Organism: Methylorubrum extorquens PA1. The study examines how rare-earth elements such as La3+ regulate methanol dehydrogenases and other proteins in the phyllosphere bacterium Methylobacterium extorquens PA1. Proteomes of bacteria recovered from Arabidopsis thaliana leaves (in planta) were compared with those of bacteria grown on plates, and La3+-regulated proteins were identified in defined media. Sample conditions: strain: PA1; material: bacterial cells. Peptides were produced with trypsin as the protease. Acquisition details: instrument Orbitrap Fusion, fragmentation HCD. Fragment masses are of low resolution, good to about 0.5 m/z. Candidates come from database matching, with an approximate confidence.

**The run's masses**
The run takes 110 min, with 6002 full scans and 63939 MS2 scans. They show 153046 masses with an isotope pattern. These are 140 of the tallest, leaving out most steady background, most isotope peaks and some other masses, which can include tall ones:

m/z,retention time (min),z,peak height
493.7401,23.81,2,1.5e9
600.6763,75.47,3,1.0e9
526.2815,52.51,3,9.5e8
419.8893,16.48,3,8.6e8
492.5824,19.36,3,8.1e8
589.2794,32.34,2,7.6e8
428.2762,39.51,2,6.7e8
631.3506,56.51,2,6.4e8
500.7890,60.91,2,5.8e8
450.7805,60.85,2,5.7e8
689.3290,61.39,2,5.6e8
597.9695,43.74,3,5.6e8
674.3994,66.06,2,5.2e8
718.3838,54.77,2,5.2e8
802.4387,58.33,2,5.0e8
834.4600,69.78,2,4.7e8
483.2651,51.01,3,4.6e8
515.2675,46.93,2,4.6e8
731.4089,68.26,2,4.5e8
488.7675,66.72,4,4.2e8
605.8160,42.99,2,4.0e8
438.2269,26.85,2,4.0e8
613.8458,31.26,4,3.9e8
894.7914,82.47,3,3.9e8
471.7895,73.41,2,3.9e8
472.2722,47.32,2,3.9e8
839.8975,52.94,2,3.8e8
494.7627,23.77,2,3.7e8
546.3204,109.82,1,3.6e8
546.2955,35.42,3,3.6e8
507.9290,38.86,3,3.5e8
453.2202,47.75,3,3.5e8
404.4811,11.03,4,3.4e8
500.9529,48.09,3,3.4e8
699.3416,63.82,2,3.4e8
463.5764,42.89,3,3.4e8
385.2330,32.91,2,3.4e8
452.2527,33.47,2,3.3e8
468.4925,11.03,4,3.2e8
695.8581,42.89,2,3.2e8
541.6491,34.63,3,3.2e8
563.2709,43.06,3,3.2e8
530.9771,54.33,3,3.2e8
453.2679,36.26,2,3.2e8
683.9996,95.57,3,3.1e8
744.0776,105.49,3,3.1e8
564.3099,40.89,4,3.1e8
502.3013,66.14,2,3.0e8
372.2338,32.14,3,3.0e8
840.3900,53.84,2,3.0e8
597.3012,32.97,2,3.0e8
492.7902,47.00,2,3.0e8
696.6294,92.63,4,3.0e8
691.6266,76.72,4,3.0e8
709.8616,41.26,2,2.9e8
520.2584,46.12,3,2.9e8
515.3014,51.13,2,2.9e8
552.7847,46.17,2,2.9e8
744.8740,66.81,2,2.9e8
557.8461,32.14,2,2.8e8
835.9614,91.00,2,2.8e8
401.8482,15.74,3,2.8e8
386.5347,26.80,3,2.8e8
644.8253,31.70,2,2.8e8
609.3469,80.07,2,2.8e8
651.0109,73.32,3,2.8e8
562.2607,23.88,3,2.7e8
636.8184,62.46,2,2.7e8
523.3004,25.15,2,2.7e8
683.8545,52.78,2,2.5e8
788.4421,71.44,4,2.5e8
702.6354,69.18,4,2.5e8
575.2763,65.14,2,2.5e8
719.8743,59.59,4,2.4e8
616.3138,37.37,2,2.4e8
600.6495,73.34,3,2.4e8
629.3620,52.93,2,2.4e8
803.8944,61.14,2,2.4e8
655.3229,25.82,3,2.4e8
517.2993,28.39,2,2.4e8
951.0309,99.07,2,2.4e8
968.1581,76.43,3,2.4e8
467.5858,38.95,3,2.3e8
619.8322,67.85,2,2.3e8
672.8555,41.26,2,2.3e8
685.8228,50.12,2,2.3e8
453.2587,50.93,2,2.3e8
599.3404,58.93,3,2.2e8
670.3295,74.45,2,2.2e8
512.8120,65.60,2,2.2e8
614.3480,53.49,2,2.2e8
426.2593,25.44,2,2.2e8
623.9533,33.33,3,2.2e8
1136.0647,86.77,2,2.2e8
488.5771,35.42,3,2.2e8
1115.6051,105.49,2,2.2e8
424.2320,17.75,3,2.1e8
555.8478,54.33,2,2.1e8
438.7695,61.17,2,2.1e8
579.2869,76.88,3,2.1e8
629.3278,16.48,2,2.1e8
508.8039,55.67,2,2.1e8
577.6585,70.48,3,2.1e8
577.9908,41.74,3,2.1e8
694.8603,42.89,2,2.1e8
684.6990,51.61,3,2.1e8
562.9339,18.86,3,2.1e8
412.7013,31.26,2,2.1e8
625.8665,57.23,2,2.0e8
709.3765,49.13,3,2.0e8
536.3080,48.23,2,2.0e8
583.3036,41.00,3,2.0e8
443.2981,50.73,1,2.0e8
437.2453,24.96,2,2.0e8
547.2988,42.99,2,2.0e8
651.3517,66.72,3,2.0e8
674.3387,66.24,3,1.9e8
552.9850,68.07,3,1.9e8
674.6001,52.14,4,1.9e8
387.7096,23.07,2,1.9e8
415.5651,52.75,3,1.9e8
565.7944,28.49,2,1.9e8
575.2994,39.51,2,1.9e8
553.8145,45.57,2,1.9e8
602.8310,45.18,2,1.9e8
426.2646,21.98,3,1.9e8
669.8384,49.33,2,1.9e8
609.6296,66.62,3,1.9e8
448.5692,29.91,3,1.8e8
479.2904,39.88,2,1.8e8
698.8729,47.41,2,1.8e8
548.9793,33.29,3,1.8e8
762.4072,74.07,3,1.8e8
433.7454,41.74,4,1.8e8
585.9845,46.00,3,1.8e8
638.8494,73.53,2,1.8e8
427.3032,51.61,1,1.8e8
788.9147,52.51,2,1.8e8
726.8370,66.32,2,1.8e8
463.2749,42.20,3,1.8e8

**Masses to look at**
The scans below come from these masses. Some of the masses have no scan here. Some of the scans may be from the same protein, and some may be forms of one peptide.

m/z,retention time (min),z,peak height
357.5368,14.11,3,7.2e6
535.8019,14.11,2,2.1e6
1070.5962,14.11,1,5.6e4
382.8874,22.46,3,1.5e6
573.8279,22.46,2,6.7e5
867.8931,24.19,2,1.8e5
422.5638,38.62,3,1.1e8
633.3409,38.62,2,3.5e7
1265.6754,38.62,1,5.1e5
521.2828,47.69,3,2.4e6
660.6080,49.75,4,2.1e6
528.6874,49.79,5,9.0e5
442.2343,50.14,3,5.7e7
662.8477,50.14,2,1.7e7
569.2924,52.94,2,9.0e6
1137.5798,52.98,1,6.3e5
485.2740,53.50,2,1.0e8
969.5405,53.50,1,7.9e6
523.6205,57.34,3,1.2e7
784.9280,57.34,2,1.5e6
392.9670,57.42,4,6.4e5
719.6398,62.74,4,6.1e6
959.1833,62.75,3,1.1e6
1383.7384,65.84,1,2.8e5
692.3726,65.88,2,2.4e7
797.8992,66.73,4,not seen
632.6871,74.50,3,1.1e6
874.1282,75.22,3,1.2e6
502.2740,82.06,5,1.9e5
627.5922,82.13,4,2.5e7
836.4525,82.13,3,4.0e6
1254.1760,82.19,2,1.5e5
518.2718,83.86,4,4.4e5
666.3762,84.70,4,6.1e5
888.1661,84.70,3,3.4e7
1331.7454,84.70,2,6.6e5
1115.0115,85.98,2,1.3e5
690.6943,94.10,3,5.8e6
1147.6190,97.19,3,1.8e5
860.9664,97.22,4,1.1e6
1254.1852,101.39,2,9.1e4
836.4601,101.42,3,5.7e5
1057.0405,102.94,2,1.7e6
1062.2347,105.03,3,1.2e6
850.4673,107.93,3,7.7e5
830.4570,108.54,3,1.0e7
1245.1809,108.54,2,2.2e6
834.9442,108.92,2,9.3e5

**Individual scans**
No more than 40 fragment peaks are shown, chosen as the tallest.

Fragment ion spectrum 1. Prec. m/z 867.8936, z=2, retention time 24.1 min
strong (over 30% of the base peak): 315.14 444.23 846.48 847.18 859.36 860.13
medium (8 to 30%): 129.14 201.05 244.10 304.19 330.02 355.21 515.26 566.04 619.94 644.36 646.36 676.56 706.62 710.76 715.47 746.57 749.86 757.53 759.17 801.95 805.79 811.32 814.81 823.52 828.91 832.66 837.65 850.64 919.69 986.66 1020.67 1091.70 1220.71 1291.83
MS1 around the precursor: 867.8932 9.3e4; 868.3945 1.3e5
Top candidate: (+43.01)-AEAEAEATNEKNKSEA (prob. 85%)
Source protein: Large ribosomal subunit protein bL25 (rplY, A9W5L4, Methylorubrum extorquens)
What each peak is: 244.10 [b2], 315.14 [b3], 444.23 [b4], 515.26 [b5], 644.36 [b6], 646.36 [y12 2+], 676.56 [y6], 715.47 [b7], 746.57 [y14 2+], 759.17 [b14 2+], 805.79 [y7], 811.32 [y15 2+], 823.52 [b15 2+], 859.36 [parent-H2O 2+], 919.69 [y8], 1020.67 [y9], 1091.70 [y10], 1220.71 [y11], 1291.83 [y12]

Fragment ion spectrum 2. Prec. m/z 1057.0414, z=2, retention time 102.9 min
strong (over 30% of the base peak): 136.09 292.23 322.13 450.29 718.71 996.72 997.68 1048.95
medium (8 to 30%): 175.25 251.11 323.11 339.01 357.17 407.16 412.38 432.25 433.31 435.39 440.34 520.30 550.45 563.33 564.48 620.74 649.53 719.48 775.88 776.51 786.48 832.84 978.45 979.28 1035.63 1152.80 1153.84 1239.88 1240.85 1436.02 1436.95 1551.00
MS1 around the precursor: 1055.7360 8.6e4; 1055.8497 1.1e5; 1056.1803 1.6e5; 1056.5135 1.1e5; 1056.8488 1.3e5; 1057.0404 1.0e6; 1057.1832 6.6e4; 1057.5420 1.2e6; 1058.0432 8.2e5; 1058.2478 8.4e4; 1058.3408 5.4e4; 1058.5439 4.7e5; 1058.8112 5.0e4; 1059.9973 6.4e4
Top candidate: (+43.01)-DYQLDPVSGVPLHVDFLR (prob. 75%)
Source protein: Large ribosomal subunit protein bL25 (rplY, A9W5L4, Methylorubrum extorquens), if the peptide is right
What each peak is: 136.09 [immonium Y], 175.25 [y1], 322.13 [b2], 432.25 [b3-H2O], 435.39 [y3], 450.29 [b3], 550.45 [y4], 563.33 [b4], 564.48 [b4 isotope], 620.74 [y11 2+], 649.53 [y5], 718.71 [y13 2+], 786.48 [y6], 832.84 [y15 2+], 978.45 [y17 2+], 996.72 [y8], 997.68 [y8 isotope], 1152.80 [y10], 1153.84 [y10 isotope], 1239.88 [y11], 1436.02 [y13], 1436.95 [y13 isotope], 1551.00 [y14]

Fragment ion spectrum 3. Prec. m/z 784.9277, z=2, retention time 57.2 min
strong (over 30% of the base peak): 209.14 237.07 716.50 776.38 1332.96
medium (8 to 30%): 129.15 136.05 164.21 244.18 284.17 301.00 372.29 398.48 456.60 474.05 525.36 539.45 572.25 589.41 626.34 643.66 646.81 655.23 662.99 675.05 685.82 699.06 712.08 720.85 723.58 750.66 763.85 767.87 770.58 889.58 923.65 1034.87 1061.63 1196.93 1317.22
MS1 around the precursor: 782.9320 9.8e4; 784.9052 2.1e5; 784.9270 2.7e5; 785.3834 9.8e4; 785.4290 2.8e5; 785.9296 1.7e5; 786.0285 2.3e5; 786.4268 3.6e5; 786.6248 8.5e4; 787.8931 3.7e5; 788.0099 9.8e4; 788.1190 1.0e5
Top candidate: HVGSIADKIIQEMK (prob. 90%)
Source protein: Ribosomal silencing factor RsfS (rsfS, A0AAX3WRM9, Methylorubrum extorquens)
What each peak is: 129.15 [y1-H2O], 209.14 [a2], 237.07 [b2], 712.08 [b13 2+], 716.50 [y13 2+], 776.38 [parent-H2O 2+], 889.58 [y7], 1332.96 [y12]

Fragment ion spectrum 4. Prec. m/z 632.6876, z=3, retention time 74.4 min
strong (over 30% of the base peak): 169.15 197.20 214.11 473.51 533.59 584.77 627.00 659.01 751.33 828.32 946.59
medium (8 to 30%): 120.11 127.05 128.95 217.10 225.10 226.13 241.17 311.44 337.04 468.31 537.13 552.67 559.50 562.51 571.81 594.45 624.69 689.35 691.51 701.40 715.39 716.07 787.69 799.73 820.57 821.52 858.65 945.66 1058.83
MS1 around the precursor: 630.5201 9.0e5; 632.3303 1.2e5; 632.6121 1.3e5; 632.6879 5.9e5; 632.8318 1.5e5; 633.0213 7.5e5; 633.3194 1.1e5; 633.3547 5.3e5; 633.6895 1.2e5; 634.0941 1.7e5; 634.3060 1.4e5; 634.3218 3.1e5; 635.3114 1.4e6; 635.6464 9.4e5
Top candidate: QIGPALEEISADLQGKVK (prob. 99%)
Source protein: Thioredoxin (trxA, A0A1S1P312, Methylorubrum extorquens)
What each peak is: 214.11 [a2], 337.04 [y6 2+], 473.51 [y9 2+], 533.59 [y15 3+], 559.50 [y5], 562.51 [b6-H2O], 594.45 [y11 2+], 627.00 [parent-H2O 3+], 659.01 [y12 2+], 691.51 [b7-H2O], 715.39 [y13 2+], 751.33 [y14 2+], 787.69 [y7], 799.73 [y15 2+], 820.57 [b8-H2O], 828.32 [y16 2+], 858.65 [y8], 945.66 [y9], 1058.83 [y10]

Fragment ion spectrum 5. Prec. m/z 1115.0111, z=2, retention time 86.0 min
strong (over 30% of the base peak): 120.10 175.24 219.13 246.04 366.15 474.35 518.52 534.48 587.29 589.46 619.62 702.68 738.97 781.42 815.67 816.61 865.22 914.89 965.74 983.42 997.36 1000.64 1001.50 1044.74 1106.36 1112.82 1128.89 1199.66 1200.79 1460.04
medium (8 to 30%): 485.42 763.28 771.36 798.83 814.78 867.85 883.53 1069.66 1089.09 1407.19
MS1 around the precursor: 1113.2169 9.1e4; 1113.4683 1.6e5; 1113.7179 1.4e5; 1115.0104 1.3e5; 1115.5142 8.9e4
Top candidate: SMFSTTDMEAQGQLLDEVAR (prob. 99%)
Source protein: Zinc-type alcohol dehydrogenase-like protein (KEC54_09640, A0AAX3WMY8, Methylorubrum extorquens)
What each peak is: 120.10 [immonium F], 175.24 [y1], 219.13 [b2], 246.04 [y2], 366.15 [b3], 474.35 [y4], 589.46 [y5], 702.68 [y6], 815.67 [y7], 883.53 [b8-H2O], 1000.64 [y9], 1106.36 [parent-H2O 2+], 1128.89 [y10], 1199.66 [y11], 1200.79 [y11 isotope], 1460.04 [y13]

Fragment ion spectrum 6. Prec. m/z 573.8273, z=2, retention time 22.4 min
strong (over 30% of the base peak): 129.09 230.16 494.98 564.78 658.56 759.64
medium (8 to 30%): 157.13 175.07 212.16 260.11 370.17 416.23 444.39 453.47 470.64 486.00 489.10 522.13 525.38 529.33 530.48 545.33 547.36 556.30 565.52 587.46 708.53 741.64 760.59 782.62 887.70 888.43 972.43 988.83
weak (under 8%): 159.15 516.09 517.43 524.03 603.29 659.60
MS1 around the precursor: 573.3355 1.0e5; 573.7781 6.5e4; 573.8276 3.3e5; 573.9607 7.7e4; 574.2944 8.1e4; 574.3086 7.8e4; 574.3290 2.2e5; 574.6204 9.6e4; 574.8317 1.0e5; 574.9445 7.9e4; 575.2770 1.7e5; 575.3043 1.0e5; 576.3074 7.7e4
Top candidate: SATKTLEAVAR (prob. 99%)
Source protein: Large ribosomal subunit protein bL25 (rplY, A9W5L4, Methylorubrum extorquens)
What each peak is: 157.13 [y1-H2O], 159.15 [b2], 175.07 [y1], 260.11 [b3], 370.17 [b4-H2O], 416.23 [y4], 444.39 [y8 2+], 489.10 [b5], 494.98 [y9 2+], 545.33 [y5], 564.78 [parent-H2O 2+], 658.56 [y6], 659.60 [y6 isotope], 759.64 [y7], 760.59 [y7 isotope], 887.70 [y8], 972.43 [b10], 988.83 [y9]

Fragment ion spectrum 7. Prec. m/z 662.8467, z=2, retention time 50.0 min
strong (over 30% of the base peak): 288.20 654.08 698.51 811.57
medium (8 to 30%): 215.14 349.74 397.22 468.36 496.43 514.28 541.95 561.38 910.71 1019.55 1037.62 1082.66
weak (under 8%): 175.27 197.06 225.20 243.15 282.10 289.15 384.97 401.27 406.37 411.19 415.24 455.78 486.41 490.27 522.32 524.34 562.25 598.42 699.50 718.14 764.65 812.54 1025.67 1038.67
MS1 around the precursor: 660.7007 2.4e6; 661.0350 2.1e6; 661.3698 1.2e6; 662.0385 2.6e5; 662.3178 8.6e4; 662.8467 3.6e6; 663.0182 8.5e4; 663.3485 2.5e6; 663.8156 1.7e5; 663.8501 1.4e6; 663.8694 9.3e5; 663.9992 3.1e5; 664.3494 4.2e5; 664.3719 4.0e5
Top candidate: EIGDVIHASDLR (prob. 99%)
Source protein: Large ribosomal subunit protein bL25 (rplY, A9W5L4, Methylorubrum extorquens)
What each peak is: 175.27 [y1], 215.14 [a2], 225.20 [b2-H2O], 243.15 [b2], 282.10 [b3-H2O], 288.20 [y2], 349.74 [y6 2+], 397.22 [b4-H2O], 406.37 [y7 2+], 415.24 [b4], 455.78 [y8 2+], 486.41 [a5], 490.27 [y4], 496.43 [b5-H2O], 514.28 [b5], 541.95 [y10 2+], 561.38 [y5], 562.25 [y5 isotope], 598.42 [y11 2+], 654.08 [parent-H2O 2+], 698.51 [y6], 699.50 [y6 isotope], 764.65 [b7], 811.57 [y7], 812.54 [y7 isotope], 910.71 [y8], 1019.55 [b10-H2O], 1025.67 [y9], 1037.62 [b10], 1038.67 [b10 isotope], 1082.66 [y10]

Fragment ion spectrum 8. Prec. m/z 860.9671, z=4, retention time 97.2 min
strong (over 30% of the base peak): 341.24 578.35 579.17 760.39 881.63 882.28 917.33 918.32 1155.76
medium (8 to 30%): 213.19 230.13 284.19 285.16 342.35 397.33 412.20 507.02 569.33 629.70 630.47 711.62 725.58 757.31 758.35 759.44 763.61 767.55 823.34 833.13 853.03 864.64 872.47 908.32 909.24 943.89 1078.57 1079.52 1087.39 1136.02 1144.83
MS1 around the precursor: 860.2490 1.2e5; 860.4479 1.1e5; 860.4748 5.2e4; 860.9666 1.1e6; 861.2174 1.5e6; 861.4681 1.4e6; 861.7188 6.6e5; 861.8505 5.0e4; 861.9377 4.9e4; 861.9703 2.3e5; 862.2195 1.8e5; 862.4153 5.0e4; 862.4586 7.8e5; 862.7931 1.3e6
Top candidate: QKGGTLNVALHTLSLEVAPDQIPDAIEVDLAGR (prob. 90%)
Source protein: Large ribosomal subunit protein bL25 (rplY, A9W5L4, Methylorubrum extorquens)
What each peak is: 578.35 [y11 2+], 630.47 [y6], 759.44 [y7], 767.55 [b15 2+], 872.47 [y8], 881.63 [b17 2+], 908.32 [b18-H2O 2+], 917.33 [b18 2+], 1087.39 [b21 2+], 1155.76 [y11]

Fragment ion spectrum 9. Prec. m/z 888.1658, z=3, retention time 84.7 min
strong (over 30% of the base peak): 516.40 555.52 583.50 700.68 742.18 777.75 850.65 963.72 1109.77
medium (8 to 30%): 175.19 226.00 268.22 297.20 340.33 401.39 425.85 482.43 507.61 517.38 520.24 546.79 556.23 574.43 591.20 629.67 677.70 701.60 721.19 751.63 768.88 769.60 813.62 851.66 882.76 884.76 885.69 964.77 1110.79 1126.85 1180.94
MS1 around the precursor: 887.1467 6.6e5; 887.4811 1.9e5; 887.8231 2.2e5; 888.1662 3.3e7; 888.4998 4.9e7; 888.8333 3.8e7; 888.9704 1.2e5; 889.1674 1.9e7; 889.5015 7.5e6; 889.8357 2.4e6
Top candidate: RQGQIPAVIYGGNQAPQAIAIDLIR (prob. 99%)
Source protein: Large ribosomal subunit protein bL25 (rplY, A9W5L4, Methylorubrum extorquens)
What each peak is: 175.19 [y1], 268.22 [b2-NH3], 401.39 [y3], 425.85 [b8 2+], 482.43 [b9 2+], 516.40 [y4], 517.38 [y4 isotope], 555.52 [y10 2+ or a5], 583.50 [b5], 591.20 [y11 2+], 629.67 [y5], 700.68 [y6], 701.60 [y6 isotope], 742.18 [b14 2+], 751.63 [b7], 777.75 [b15 2+], 813.62 [y7], 850.65 [b8 or y16 2+], 884.76 [y8], 885.69 [y8 isotope], 963.72 [b9], 964.77 [b9 isotope], 1109.77 [y10], 1110.79 [y10 isotope], 1126.85 [b10], 1180.94 [y11]

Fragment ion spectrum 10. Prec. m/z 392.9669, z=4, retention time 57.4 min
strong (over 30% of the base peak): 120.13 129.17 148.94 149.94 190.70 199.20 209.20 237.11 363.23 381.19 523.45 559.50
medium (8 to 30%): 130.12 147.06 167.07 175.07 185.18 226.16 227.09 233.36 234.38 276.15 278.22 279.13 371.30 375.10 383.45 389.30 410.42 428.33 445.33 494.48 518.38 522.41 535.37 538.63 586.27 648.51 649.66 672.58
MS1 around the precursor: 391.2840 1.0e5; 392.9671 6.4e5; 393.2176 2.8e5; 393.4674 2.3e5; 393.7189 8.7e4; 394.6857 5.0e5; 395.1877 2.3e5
Top candidate: HVGSIADKIIQEMK (prob. 99%)
Source protein: Ribosomal silencing factor RsfS (rsfS, A0AAX3WRM9, Methylorubrum extorquens)
What each peak is: 129.17 [y1-H2O], 147.06 [y1], 209.20 [a2], 237.11 [b2], 276.15 [b3-H2O], 278.22 [y2], 363.23 [b4-H2O], 381.19 [b4], 445.33 [y7 2+ or y12 3+], 535.37 [y4], 538.63 [y9 2+], 648.51 [y5]

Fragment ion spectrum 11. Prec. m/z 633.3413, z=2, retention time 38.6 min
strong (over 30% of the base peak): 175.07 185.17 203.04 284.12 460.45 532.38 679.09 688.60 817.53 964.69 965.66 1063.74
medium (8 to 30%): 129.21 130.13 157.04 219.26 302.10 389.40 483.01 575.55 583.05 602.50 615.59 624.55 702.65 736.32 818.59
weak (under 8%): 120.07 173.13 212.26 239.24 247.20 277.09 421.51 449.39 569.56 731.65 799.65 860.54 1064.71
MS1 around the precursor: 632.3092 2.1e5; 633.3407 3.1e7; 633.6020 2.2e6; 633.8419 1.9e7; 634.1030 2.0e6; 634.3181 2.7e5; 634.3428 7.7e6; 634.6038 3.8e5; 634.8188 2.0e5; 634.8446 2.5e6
Top candidate: TTVFEIDAGGKK (prob. 99%)
Source protein: Large ribosomal subunit protein bL25 (rplY, A9W5L4, Methylorubrum extorquens)
What each peak is: 120.07 [immonium F], 129.21 [y1-H2O], 130.13 [y1-NH3], 175.07 [a2], 185.17 [b2-H2O], 203.04 [b2], 302.10 [b3], 389.40 [y4], 421.51 [a4], 449.39 [b4], 460.45 [y5], 483.01 [y9 2+], 532.38 [y10 2+], 575.55 [y6], 583.05 [y11 2+], 624.55 [parent-H2O 2+], 688.60 [y7], 799.65 [y8-H2O], 817.53 [y8], 818.59 [y8 isotope], 860.54 [b8-NH3], 964.69 [y9], 965.66 [y9 isotope], 1063.74 [y10], 1064.71 [y10 isotope]

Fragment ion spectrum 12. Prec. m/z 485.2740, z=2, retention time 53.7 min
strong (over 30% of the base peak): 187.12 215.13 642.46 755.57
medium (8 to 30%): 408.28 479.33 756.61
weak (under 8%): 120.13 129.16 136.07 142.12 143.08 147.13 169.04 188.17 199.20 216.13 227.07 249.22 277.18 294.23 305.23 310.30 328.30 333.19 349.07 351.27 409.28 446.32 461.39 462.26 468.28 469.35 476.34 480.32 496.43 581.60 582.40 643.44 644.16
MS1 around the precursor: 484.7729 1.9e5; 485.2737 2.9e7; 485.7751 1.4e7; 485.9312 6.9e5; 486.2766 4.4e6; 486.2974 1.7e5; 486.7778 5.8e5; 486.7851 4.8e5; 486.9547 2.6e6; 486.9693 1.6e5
Top candidate: TLIYAGGFK (prob. 99%)
Source protein: Large ribosomal subunit protein bL25 (rplY, A9W5L4, Methylorubrum extorquens)
What each peak is: 120.13 [immonium F], 129.16 [y1-H2O], 136.07 [immonium Y], 147.13 [y1], 187.12 [a2], 215.13 [b2], 277.18 [y2-NH3], 294.23 [y2], 328.30 [b3], 333.19 [y3-H2O], 351.27 [y3], 408.28 [y4], 409.28 [y4 isotope], 479.33 [y5], 480.32 [y5 isotope], 642.46 [y6], 643.44 [y6 isotope], 755.57 [y7], 756.61 [y7 isotope]

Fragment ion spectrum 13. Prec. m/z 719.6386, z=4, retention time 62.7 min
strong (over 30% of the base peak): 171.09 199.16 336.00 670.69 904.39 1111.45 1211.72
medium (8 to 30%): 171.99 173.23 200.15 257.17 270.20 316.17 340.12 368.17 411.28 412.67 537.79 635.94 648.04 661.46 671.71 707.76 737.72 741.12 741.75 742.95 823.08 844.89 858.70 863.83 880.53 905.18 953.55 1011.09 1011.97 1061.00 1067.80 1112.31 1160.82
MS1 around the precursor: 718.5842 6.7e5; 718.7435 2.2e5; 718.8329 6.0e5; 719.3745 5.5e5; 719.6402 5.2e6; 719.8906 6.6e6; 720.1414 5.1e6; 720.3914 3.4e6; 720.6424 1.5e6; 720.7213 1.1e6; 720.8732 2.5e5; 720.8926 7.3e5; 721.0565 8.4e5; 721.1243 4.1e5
Top candidate: VVAGQTVTVDVPVHFVNEDQAPGIKQK (prob. 99%)
Source protein: Large ribosomal subunit protein bL25 (rplY, A9W5L4, Methylorubrum extorquens)
What each peak is: 171.09 [a2], 199.16 [b2], 257.17 [y2-H2O], 270.20 [b3], 336.00 [y6 2+], 537.79 [y14 3+], 670.69 [y6], 671.71 [y6 isotope], 707.76 [y19 3+], 737.72 [y13 2+], 904.39 [y16 2+], 953.55 [y17 2+ or b10-NH3], 1011.09 [y18 2+], 1061.00 [y19 2+], 1111.45 [y20 2+], 1160.82 [y21 2+]

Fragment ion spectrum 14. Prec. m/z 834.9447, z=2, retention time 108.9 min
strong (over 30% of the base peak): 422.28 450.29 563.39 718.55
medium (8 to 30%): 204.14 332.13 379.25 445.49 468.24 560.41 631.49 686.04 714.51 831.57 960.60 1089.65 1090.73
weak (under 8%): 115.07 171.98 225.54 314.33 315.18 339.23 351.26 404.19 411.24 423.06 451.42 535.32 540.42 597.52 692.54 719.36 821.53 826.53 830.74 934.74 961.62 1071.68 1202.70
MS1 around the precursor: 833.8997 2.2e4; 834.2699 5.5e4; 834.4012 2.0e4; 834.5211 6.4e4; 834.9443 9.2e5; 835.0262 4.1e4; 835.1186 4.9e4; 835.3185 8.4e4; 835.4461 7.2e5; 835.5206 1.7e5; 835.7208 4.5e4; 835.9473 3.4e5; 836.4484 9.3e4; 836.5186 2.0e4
Relative to scan 4, this peptide measures about 227.17 Da lighter. Shifted by that mass: that scan's y5 to 332.13 (y3 here), y7 to 560.41 (y5 here), y8 to 631.49 (y6 here), y9 to 718.55 (y7 here), y10 to 831.57 (y8 here).
Top candidate: QIGPALEEISADLQGK (prob. 99%)
Source protein: Thioredoxin (trxA, A0A1S1P312, Methylorubrum extorquens)
What each peak is: 204.14 [y2], 314.33 [y3-H2O], 315.18 [y3-NH3], 332.13 [y3], 379.25 [b4-NH3], 445.49 [y4], 450.29 [b5-NH3], 451.42 [b5-NH3 isotope], 560.41 [y5], 563.39 [b6-NH3], 631.49 [y6], 686.04 [y13 2+], 692.54 [b7-NH3], 714.51 [y14 2+], 718.55 [y7], 719.36 [y7 isotope], 821.53 [b8-NH3], 831.57 [y8], 960.60 [y9], 961.62 [y9 isotope], 1071.68 [y10-H2O], 1089.65 [y10], 1090.73 [y10 isotope], 1202.70 [y11]

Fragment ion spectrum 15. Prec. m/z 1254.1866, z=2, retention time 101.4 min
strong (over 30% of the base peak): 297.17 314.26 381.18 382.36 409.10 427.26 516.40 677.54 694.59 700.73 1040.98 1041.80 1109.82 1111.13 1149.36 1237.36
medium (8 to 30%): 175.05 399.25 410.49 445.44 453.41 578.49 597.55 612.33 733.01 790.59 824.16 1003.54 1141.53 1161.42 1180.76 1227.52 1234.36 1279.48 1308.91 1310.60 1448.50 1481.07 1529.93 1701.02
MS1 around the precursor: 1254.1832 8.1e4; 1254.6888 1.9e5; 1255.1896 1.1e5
Against scan 9, this peptide measures about 155.12 Da lighter. The peaks in common include that scan's y1, y4, y6, y10 and y11.
Top candidate: QGQIPAVIYGGN(+0.98)QAPQAIAIDLIR (prob. 90%); else QGQIPAVIYGGNQ(+0.98)APQAIAIDLIR (prob. 5%)
Source protein: Large ribosomal subunit protein bL25 (rplY, A9W5L4, Methylorubrum extorquens)
What each peak is, taking the likeliest candidate: 175.05 [y1], 297.17 [b3-NH3], 314.26 [b3], 399.25 [a4], 427.26 [b4], 516.40 [y4], 578.49 [b6-NH3], 677.54 [b7-NH3], 694.59 [b7], 700.73 [y6], 790.59 [b8-NH3], 1040.98 [y20 2+], 1109.82 [y10], 1180.76 [y11], 1308.91 [y12], 1481.07 [y14], 1701.02 [y16]

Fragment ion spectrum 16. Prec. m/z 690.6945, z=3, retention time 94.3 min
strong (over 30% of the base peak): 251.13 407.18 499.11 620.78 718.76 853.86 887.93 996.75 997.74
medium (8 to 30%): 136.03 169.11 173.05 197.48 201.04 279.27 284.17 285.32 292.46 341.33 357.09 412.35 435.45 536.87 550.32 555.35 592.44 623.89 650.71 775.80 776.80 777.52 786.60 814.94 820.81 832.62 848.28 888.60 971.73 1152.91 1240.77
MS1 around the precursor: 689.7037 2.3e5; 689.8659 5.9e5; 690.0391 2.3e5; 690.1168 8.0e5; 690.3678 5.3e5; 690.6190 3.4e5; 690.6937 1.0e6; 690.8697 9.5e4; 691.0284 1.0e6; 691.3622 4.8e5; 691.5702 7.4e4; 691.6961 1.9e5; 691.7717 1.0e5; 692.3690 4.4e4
Top candidate: DYQLDPVSGVPLHVDFLR (prob. 99%)
Source protein: Large ribosomal subunit protein bL25 (rplY, A9W5L4, Methylorubrum extorquens)
What each peak is: 136.03 [immonium Y], 251.13 [a2], 279.27 [b2], 407.18 [b3], 435.45 [y3], 499.11 [y8 2+], 550.32 [y4], 620.78 [y11 2+], 718.76 [y13 2+], 786.60 [y6], 832.62 [y15 2+], 996.75 [y8], 997.74 [y8 isotope], 1152.91 [y10]

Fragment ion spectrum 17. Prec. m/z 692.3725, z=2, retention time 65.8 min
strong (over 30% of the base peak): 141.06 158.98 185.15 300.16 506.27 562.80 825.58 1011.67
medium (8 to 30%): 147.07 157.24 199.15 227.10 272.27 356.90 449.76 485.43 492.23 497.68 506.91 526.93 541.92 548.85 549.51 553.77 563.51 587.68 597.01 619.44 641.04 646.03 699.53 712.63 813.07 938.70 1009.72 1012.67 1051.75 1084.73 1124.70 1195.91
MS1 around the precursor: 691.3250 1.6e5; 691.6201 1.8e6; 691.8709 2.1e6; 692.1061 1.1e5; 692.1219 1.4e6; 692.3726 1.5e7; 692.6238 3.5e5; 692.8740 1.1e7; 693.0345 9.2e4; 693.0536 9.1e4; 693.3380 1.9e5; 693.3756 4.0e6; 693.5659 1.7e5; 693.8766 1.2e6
Top candidate: IWGADRPSGALLAG (prob. 90%)
Source protein: Ribosomal silencing factor RsfS (rsfS, A0AAX3WRM9, Methylorubrum extorquens)
What each peak is: 147.07 [y2], 158.98 [immonium W], 272.27 [a2], 300.16 [b2], 506.27 [b10 2+], 562.80 [b11 2+], 619.44 [b12 2+], 699.53 [b6], 1011.67 [b10], 1012.67 [b10 isotope], 1084.73 [y12], 1124.70 [b11]

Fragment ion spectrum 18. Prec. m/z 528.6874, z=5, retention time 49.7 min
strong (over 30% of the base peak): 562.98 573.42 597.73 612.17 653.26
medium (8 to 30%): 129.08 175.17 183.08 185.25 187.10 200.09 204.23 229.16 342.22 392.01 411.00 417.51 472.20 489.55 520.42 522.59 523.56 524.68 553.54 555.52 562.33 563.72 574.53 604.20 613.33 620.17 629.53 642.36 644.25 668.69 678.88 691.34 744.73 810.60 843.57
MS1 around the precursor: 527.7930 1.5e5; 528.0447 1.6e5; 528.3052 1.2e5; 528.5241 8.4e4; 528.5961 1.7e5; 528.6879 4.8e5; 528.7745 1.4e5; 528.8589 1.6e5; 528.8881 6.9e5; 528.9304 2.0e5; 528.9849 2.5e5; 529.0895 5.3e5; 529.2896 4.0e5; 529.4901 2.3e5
Top candidate: KRPEMPAPSEVLPGRPNPLPTAER (prob. 90%)
Source protein: Peptide methionine sulfoxide reductase MsrA (msrA, A0A1S1P4F3, Methylorubrum extorquens)
What each peak is: 175.17 [y1], 562.33 [b10 2+], 573.42 [y5], 574.53 [y5 isotope], 612.17 [b11 2+], 642.36 [b5], 653.26 [y12 2+], 668.69 [b12 2+], 810.60 [b7]

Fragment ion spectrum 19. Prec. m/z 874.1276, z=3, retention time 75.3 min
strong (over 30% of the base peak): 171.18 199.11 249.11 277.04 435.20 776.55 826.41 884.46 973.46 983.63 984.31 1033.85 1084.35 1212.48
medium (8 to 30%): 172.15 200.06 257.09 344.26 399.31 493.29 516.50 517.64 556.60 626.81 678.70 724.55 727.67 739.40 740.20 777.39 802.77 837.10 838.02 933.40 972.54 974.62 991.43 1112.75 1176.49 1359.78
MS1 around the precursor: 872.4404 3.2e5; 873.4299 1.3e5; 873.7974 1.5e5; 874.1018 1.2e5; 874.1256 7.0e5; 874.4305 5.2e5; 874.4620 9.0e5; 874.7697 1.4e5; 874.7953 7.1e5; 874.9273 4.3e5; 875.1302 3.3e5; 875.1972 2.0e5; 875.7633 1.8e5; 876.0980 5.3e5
Compared with scan 13, the neutral mass is about 255.16 Da lighter. Shared peaks include scan 13's b2. Moved by the same mass, divided by the ion's charge: scan 13's y16 2+ to 776.55 (y14 2+ here), y19 2+ to 933.40 (y17 2+ here), y20 2+ to 983.63 (y18 2+ here).
Top candidate: VVAGQTVTVDVPVHFVN(+0.98)EDQAPGIK (prob. 50%); else VVAGQTVTVDVPVHFVNEDQ(+0.98)APGIK (prob. 15%)
Source protein: Large ribosomal subunit protein bL25 (rplY, A9W5L4, Methylorubrum extorquens), if the peptide is right
What each peak is, taking the likeliest candidate: 171.18 [a2], 199.11 [b2], 556.60 [b6], 678.70 [y12 2+], 739.40 [b8-NH3], 776.55 [y14 2+], 826.41 [y15 2+], 933.40 [y17 2+], 972.54 [y9], 983.63 [y18 2+], 1176.49 [y22 2+]

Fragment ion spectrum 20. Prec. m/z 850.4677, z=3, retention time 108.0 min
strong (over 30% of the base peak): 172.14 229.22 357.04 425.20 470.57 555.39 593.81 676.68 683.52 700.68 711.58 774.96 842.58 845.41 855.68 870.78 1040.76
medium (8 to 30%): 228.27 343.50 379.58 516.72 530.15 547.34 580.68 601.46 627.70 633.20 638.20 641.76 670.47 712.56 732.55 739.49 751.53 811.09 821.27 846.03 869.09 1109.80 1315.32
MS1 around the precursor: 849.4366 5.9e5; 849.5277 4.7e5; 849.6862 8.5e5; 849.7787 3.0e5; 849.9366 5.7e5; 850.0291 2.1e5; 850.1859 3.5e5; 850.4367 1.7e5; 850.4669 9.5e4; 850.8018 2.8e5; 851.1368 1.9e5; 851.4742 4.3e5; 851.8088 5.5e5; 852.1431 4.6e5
Top candidate: (+43.01)-QGQIPAVIYGGNQAPQAIAIDLIR (prob. 40%)
Source protein: Large ribosomal subunit protein bL25 (rplY, A9W5L4, Methylorubrum extorquens), if the peptide is right
What each peak is: 172.14 [b1], 229.22 [b2], 470.57 [b4], 516.72 [y4], 676.68 [b13-H2O 2+], 700.68 [y6], 869.09 [b17 2+], 1040.76 [y20 2+], 1109.80 [y10]

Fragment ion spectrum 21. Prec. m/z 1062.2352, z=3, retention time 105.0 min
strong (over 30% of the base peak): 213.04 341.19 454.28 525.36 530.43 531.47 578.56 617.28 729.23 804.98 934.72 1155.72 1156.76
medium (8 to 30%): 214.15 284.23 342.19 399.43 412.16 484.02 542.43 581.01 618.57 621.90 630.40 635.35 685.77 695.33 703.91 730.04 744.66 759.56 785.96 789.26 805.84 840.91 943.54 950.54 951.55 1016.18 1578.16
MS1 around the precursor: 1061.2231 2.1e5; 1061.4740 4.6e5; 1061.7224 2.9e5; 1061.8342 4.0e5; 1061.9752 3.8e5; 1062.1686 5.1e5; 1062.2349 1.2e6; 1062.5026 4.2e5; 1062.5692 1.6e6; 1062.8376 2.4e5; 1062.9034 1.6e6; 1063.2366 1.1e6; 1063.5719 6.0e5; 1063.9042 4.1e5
Against scan 8, this peptide measures about 256.16 Da lighter. The peaks in common include that scan's y6, y7, y11 and y11 2+. Moved by the same mass, divided by the ion's charge: scan 8's b18 2+ to 789.26 (b16 2+ here).
Top candidate: GGTLNVALHTLSLEVAPDQIPDAIEVDLAGR (prob. 90%)
Source protein: Large ribosomal subunit protein bL25 (rplY, A9W5L4, Methylorubrum extorquens)
What each peak is: 399.43 [y4-NH3], 525.36 [b6-NH3], 542.43 [b6], 578.56 [y11 2+], 630.40 [y6], 703.91 [b14 2+], 744.66 [b15-H2O 2+], 759.56 [y7], 789.26 [b16 2+], 804.98 [y15 2+], 840.91 [y16 2+], 943.54 [y9], 1155.72 [y11], 1156.76 [y11 isotope]

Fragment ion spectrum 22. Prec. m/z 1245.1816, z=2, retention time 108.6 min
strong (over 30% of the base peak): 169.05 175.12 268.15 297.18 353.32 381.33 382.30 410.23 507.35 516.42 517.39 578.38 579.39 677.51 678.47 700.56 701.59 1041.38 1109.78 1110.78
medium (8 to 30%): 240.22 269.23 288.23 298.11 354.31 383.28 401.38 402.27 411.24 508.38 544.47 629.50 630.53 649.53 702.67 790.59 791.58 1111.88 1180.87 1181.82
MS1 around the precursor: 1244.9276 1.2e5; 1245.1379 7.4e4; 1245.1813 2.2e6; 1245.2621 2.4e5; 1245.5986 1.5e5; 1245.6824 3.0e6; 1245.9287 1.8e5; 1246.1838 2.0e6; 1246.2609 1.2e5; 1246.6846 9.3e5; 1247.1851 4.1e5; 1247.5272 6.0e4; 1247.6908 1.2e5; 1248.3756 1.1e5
Relative to scan 15, the neutral mass is about 18.01 Da lighter. Shared peaks include that scan's y1, y4, y6, y10 and y11.
Top candidate: (-17.03)-QGQIPAVIYGGNQAPQAIAIDLIR (prob. 99%)
Source protein: Large ribosomal subunit protein bL25 (rplY, A9W5L4, Methylorubrum extorquens)
What each peak is: 169.05 [b2], 175.12 [y1], 288.23 [y2], 297.18 [b3], 382.30 [a4], 401.38 [y3], 410.23 [b4], 411.24 [b4 isotope], 507.35 [b5], 508.38 [b5 isotope], 516.42 [y4], 517.39 [y4 isotope], 578.38 [b6], 579.39 [b6 isotope], 629.50 [y5], 649.53 [a7], 677.51 [b7], 678.47 [b7 isotope], 700.56 [y6], 790.59 [b8], 1109.78 [y10], 1180.87 [y11], 1181.82 [b12]

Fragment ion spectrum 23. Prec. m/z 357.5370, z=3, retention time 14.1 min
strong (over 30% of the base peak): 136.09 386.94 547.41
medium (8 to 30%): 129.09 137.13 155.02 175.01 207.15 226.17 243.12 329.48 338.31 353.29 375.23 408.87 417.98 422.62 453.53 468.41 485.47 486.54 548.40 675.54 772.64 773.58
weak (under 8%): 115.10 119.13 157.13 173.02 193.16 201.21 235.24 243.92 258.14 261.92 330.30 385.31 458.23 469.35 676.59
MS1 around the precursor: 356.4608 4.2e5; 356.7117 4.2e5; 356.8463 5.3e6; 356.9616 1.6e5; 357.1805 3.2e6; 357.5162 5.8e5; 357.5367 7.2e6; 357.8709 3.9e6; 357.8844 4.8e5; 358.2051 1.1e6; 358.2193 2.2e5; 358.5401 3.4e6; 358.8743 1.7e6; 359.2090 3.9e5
Top candidate: VGAAPKGDLSR (prob. 99%)
Source protein: Thioredoxin (trxA, A0A1S1P312, Methylorubrum extorquens)
What each peak is: 129.09 [a2], 175.01 [y1], 226.17 [y6 3+], 329.48 [y6-H2O 2+], 338.31 [y6 2+], 375.23 [y3], 386.94 [y7 2+], 422.62 [y8 2+], 458.23 [y9 2+], 486.54 [y10 2+], 547.41 [y5], 548.40 [y5 isotope], 675.54 [y6], 676.59 [y6 isotope], 772.64 [y7], 773.58 [y7 isotope]

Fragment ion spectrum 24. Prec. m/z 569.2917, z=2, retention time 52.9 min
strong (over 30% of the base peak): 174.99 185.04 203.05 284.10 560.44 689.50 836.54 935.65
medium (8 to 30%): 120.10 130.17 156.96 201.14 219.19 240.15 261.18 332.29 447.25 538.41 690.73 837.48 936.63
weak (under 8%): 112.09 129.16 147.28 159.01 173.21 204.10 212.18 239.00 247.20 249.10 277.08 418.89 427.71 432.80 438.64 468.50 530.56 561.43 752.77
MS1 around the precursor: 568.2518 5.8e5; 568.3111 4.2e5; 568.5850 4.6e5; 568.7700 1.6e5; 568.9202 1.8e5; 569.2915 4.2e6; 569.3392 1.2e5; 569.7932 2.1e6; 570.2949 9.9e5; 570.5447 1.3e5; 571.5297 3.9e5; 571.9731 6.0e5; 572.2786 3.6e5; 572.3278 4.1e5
Compared with scan 11, the neutral mass is about 128.10 Da lighter. Recurring here: that scan's b2. Shifted by that mass: scan 11's y4 to 261.18 (y3 here), y5 to 332.29 (y4 here), y6 to 447.25 (y5 here), y8 to 689.50 (y7 here), y9 to 836.54 (y8 here).
Top candidate: TTVFEIDAGGK (prob. 99%)
Source protein: Large ribosomal subunit protein bL25 (rplY, A9W5L4, Methylorubrum extorquens)
What each peak is: 120.10 [immonium F], 129.16 [y1-H2O], 130.17 [y1-NH3], 147.28 [y1], 174.99 [a2], 185.04 [b2-H2O], 203.05 [b2], 261.18 [y3], 284.10 [b3-H2O], 332.29 [y4], 418.89 [y8 2+], 447.25 [y5], 468.50 [y9 2+], 689.50 [y7], 836.54 [y8], 837.48 [y8 isotope], 935.65 [y9], 936.63 [y9 isotope]

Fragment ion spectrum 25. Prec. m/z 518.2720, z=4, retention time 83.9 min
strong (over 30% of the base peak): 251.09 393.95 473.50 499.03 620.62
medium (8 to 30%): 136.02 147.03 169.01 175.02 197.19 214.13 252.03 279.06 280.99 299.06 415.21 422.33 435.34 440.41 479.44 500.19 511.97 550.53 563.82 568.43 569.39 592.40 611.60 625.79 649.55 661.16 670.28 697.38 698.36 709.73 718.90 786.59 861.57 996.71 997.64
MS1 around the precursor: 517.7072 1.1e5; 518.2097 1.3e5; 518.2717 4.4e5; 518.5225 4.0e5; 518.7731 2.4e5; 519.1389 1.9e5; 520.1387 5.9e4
Same neutral mass as scan 16, in a different charge state, but 10 min earlier. Recurring here: that scan's b2, y3, y4, y6, y8, y8 2+, y11 2+ and y13 2+.
Top candidate: DYQLDPVSGVPLHVDFLR (prob. 99%)
Source protein: Large ribosomal subunit protein bL25 (rplY, A9W5L4, Methylorubrum extorquens)
What each peak is: 136.02 [immonium Y], 175.02 [y1], 251.09 [a2], 279.06 [b2], 393.95 [y6 2+], 435.34 [y3], 473.50 [y13-H2O 3+], 479.44 [b9-H2O 2+ or y13 3+], 499.03 [y8 2+], 550.53 [y4], 611.60 [y11-H2O 2+], 620.62 [y11 2+], 649.55 [y5], 661.16 [y12-H2O 2+], 670.28 [y12 2+], 709.73 [y13-H2O 2+], 718.90 [y13 2+], 786.59 [y6], 996.71 [y8], 997.64 [y8 isotope]

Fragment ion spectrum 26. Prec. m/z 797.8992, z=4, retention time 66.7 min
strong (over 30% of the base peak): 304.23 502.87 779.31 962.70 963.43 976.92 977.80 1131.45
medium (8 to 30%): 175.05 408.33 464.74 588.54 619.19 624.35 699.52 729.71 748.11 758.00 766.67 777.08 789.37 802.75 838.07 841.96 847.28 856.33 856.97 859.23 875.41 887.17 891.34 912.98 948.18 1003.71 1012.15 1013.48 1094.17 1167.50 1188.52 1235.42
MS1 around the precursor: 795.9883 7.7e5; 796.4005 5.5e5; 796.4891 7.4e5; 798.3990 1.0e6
Top candidate: LFRPGDAVFYAGALGRPGTNAELHC(+57.02)VDER (prob. 90%)
Source protein: Zinc-type alcohol dehydrogenase-like protein (KEC54_09640, A0AAX3WMY8, Methylorubrum extorquens)
What each peak is: 175.05 [y1], 304.23 [y2], 408.33 [y6 2+], 464.74 [y7 2+], 729.71 [y20 3+], 856.33 [y15 2+ or b8], 891.34 [b25 3+], 948.18 [y17 2+], 962.70 [b27 3+], 976.92 [y18 2+ or y27 3+], 1012.15 [y19 2+], 1131.45 [b22 2+], 1167.50 [y21 2+]

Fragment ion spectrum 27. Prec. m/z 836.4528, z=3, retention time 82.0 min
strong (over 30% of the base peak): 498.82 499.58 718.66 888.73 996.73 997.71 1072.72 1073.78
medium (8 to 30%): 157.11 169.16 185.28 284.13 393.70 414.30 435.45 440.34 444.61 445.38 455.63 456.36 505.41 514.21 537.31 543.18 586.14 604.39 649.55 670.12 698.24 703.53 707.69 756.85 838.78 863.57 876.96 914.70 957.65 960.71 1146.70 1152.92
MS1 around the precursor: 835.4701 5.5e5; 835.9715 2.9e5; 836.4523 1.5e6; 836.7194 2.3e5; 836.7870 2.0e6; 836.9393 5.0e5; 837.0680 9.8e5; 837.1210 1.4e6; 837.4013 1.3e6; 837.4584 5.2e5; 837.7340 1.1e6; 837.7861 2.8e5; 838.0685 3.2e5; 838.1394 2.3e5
Against scan 16, this peptide measures about 437.27 Da heavier. Shared peaks include that scan's y3, y8, y8 2+, y10 and y13 2+.
Top candidate: AIPRDYQLDPVSGVPLHVDFLR (prob. 90%)
Source protein: Large ribosomal subunit protein bL25 (rplY, A9W5L4, Methylorubrum extorquens)
What each peak is: 185.28 [b2], 435.45 [y3], 498.82 [y8 2+], 649.55 [y5], 698.24 [b13-H2O 2+], 718.66 [y13 2+], 756.85 [b14 2+], 957.65 [b8], 996.73 [y8], 997.71 [y8 isotope], 1072.72 [b9], 1073.78 [b9 isotope], 1152.92 [y10]

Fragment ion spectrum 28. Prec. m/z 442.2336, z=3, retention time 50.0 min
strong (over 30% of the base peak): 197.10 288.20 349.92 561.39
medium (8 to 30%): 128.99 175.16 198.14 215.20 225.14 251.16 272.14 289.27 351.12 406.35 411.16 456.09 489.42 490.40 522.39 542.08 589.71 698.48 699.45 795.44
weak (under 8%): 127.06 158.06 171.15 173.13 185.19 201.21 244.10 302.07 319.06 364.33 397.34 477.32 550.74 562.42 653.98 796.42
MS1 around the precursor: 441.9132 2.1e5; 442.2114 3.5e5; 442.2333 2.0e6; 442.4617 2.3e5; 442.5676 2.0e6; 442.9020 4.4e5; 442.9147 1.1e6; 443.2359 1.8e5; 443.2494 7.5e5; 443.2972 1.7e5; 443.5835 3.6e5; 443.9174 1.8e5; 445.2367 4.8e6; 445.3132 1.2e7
Same neutral mass as scan 7, in a different charge state and at about the same time. Shared peaks include that scan's y1, y2, y5, y6, y6 2+, y7 2+, y8 2+ and y10 2+.
Top candidate: EIGDVIHASDLR (prob. 99%)
Source protein: Large ribosomal subunit protein bL25 (rplY, A9W5L4, Methylorubrum extorquens)
What each peak is: 175.16 [y1], 215.20 [a2], 225.14 [b2-H2O], 272.14 [a3], 288.20 [y2], 349.92 [y6 2+], 406.35 [y7 2+], 456.09 [y8 2+], 542.08 [y10 2+], 561.39 [y5], 562.42 [y5 isotope], 698.48 [y6]

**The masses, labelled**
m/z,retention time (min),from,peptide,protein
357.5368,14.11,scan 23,VGAAPKGDLSR,trxA
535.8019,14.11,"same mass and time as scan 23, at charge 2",VGAAPKGDLSR,trxA
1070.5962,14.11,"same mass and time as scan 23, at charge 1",VGAAPKGDLSR,trxA
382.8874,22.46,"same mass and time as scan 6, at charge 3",SATKTLEAVAR,rplY
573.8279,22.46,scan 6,SATKTLEAVAR,rplY
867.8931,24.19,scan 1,(+43.01)-AEAEAEATNEKNKSEA,rplY
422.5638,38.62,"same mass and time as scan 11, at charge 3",TTVFEIDAGGKK,rplY
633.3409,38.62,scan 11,TTVFEIDAGGKK,rplY
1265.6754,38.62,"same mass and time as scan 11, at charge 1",TTVFEIDAGGKK,rplY
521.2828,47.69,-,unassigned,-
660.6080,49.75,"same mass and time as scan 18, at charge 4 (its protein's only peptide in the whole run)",KRPEMPAPSEVLPGRPNPLPTAER,msrA (rests on one peptide)
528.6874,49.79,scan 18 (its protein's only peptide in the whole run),KRPEMPAPSEVLPGRPNPLPTAER,msrA (rests on one peptide)
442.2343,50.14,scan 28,EIGDVIHASDLR,rplY
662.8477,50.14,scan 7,EIGDVIHASDLR,rplY
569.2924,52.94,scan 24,TTVFEIDAGGK,rplY
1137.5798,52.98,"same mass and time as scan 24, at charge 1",TTVFEIDAGGK,rplY
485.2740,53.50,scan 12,TLIYAGGFK,rplY
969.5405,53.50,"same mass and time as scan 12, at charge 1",TLIYAGGFK,rplY
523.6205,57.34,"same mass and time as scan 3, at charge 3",HVGSIADKIIQEMK,rsfS
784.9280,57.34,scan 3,HVGSIADKIIQEMK,rsfS
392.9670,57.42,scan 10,HVGSIADKIIQEMK,rsfS
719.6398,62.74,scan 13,VVAGQTVTVDVPVHFVNEDQAPGIKQK,rplY
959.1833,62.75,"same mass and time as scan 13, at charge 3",VVAGQTVTVDVPVHFVNEDQAPGIKQK,rplY
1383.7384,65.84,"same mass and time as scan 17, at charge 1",IWGADRPSGALLAG,rsfS
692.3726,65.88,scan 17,IWGADRPSGALLAG,rsfS
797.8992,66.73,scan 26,LFRPGDAVFYAGALGRPGTNAELHC(+57.02)VDER,Zinc-type alcohol dehydrogenase-like protein (A0AAX3WMY8)
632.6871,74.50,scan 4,QIGPALEEISADLQGKVK,trxA
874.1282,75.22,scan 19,VVAGQTVTVDVPVHFVN(+0.98)EDQAPGIK (uncertain),"rplY, if the peptide is right"
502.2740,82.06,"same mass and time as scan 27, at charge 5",AIPRDYQLDPVSGVPLHVDFLR,rplY
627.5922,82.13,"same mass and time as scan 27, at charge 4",AIPRDYQLDPVSGVPLHVDFLR,rplY
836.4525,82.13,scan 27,AIPRDYQLDPVSGVPLHVDFLR,rplY
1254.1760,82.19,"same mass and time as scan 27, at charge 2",AIPRDYQLDPVSGVPLHVDFLR,rplY
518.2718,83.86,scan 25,DYQLDPVSGVPLHVDFLR,rplY
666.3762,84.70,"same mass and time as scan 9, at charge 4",RQGQIPAVIYGGNQAPQAIAIDLIR,rplY
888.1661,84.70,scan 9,RQGQIPAVIYGGNQAPQAIAIDLIR,rplY
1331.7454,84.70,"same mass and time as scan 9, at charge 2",RQGQIPAVIYGGNQAPQAIAIDLIR,rplY
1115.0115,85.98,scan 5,SMFSTTDMEAQGQLLDEVAR,Zinc-type alcohol dehydrogenase-like protein (A0AAX3WMY8)
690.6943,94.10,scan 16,DYQLDPVSGVPLHVDFLR,rplY
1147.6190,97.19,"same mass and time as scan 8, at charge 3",QKGGTLNVALHTLSLEVAPDQIPDAIEVDLAGR,rplY
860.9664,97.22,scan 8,QKGGTLNVALHTLSLEVAPDQIPDAIEVDLAGR,rplY
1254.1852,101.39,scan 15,QGQIPAVIYGGN(+0.98)QAPQAIAIDLIR (site uncertain),rplY
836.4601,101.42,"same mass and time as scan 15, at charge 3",QGQIPAVIYGGN(+0.98)QAPQAIAIDLIR (site uncertain),rplY
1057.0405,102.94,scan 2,(+43.01)-DYQLDPVSGVPLHVDFLR (uncertain),"rplY, if the peptide is right"
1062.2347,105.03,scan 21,GGTLNVALHTLSLEVAPDQIPDAIEVDLAGR,rplY
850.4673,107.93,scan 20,(+43.01)-QGQIPAVIYGGNQAPQAIAIDLIR (only a guess),"rplY, if the peptide is right"
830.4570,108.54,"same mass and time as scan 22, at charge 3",(-17.03)-QGQIPAVIYGGNQAPQAIAIDLIR,rplY
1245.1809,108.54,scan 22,(-17.03)-QGQIPAVIYGGNQAPQAIAIDLIR,rplY
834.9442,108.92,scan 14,QIGPALEEISADLQGK,trxA

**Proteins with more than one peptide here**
- Scans 1, 6, 7, 8, 9, 11, 12, 13, 15, 16, 21, 22, 24, 25, 27 and 28: 13 peptides of Large ribosomal subunit protein bL25 (rplY, A9W5L4, Methylorubrum extorquens). These scans cover residues 2-12, 25-49, 52-72, 75-166 and 213-228 of its 228 residues. Scans 2, 19 and 20 may belong here too.
- Scans 3, 10 and 17: 2 peptides of Ribosomal silencing factor RsfS (rsfS, A0AAX3WRM9, Methylorubrum extorquens). These scans cover residues 59-72 and 115-128 of its 128 residues.
- Scans 4, 14 and 23: 3 peptides of Thioredoxin (trxA, A0A1S1P312, Methylorubrum extorquens). These scans cover residues 36-53 and 90-100 of its 106 residues.
- Scans 5 and 26: 2 peptides of Zinc-type alcohol dehydrogenase-like protein (KEC54_09640, A0AAX3WMY8, Methylorubrum extorquens). These scans cover residues 80-108 and 274-293 of its 338 residues.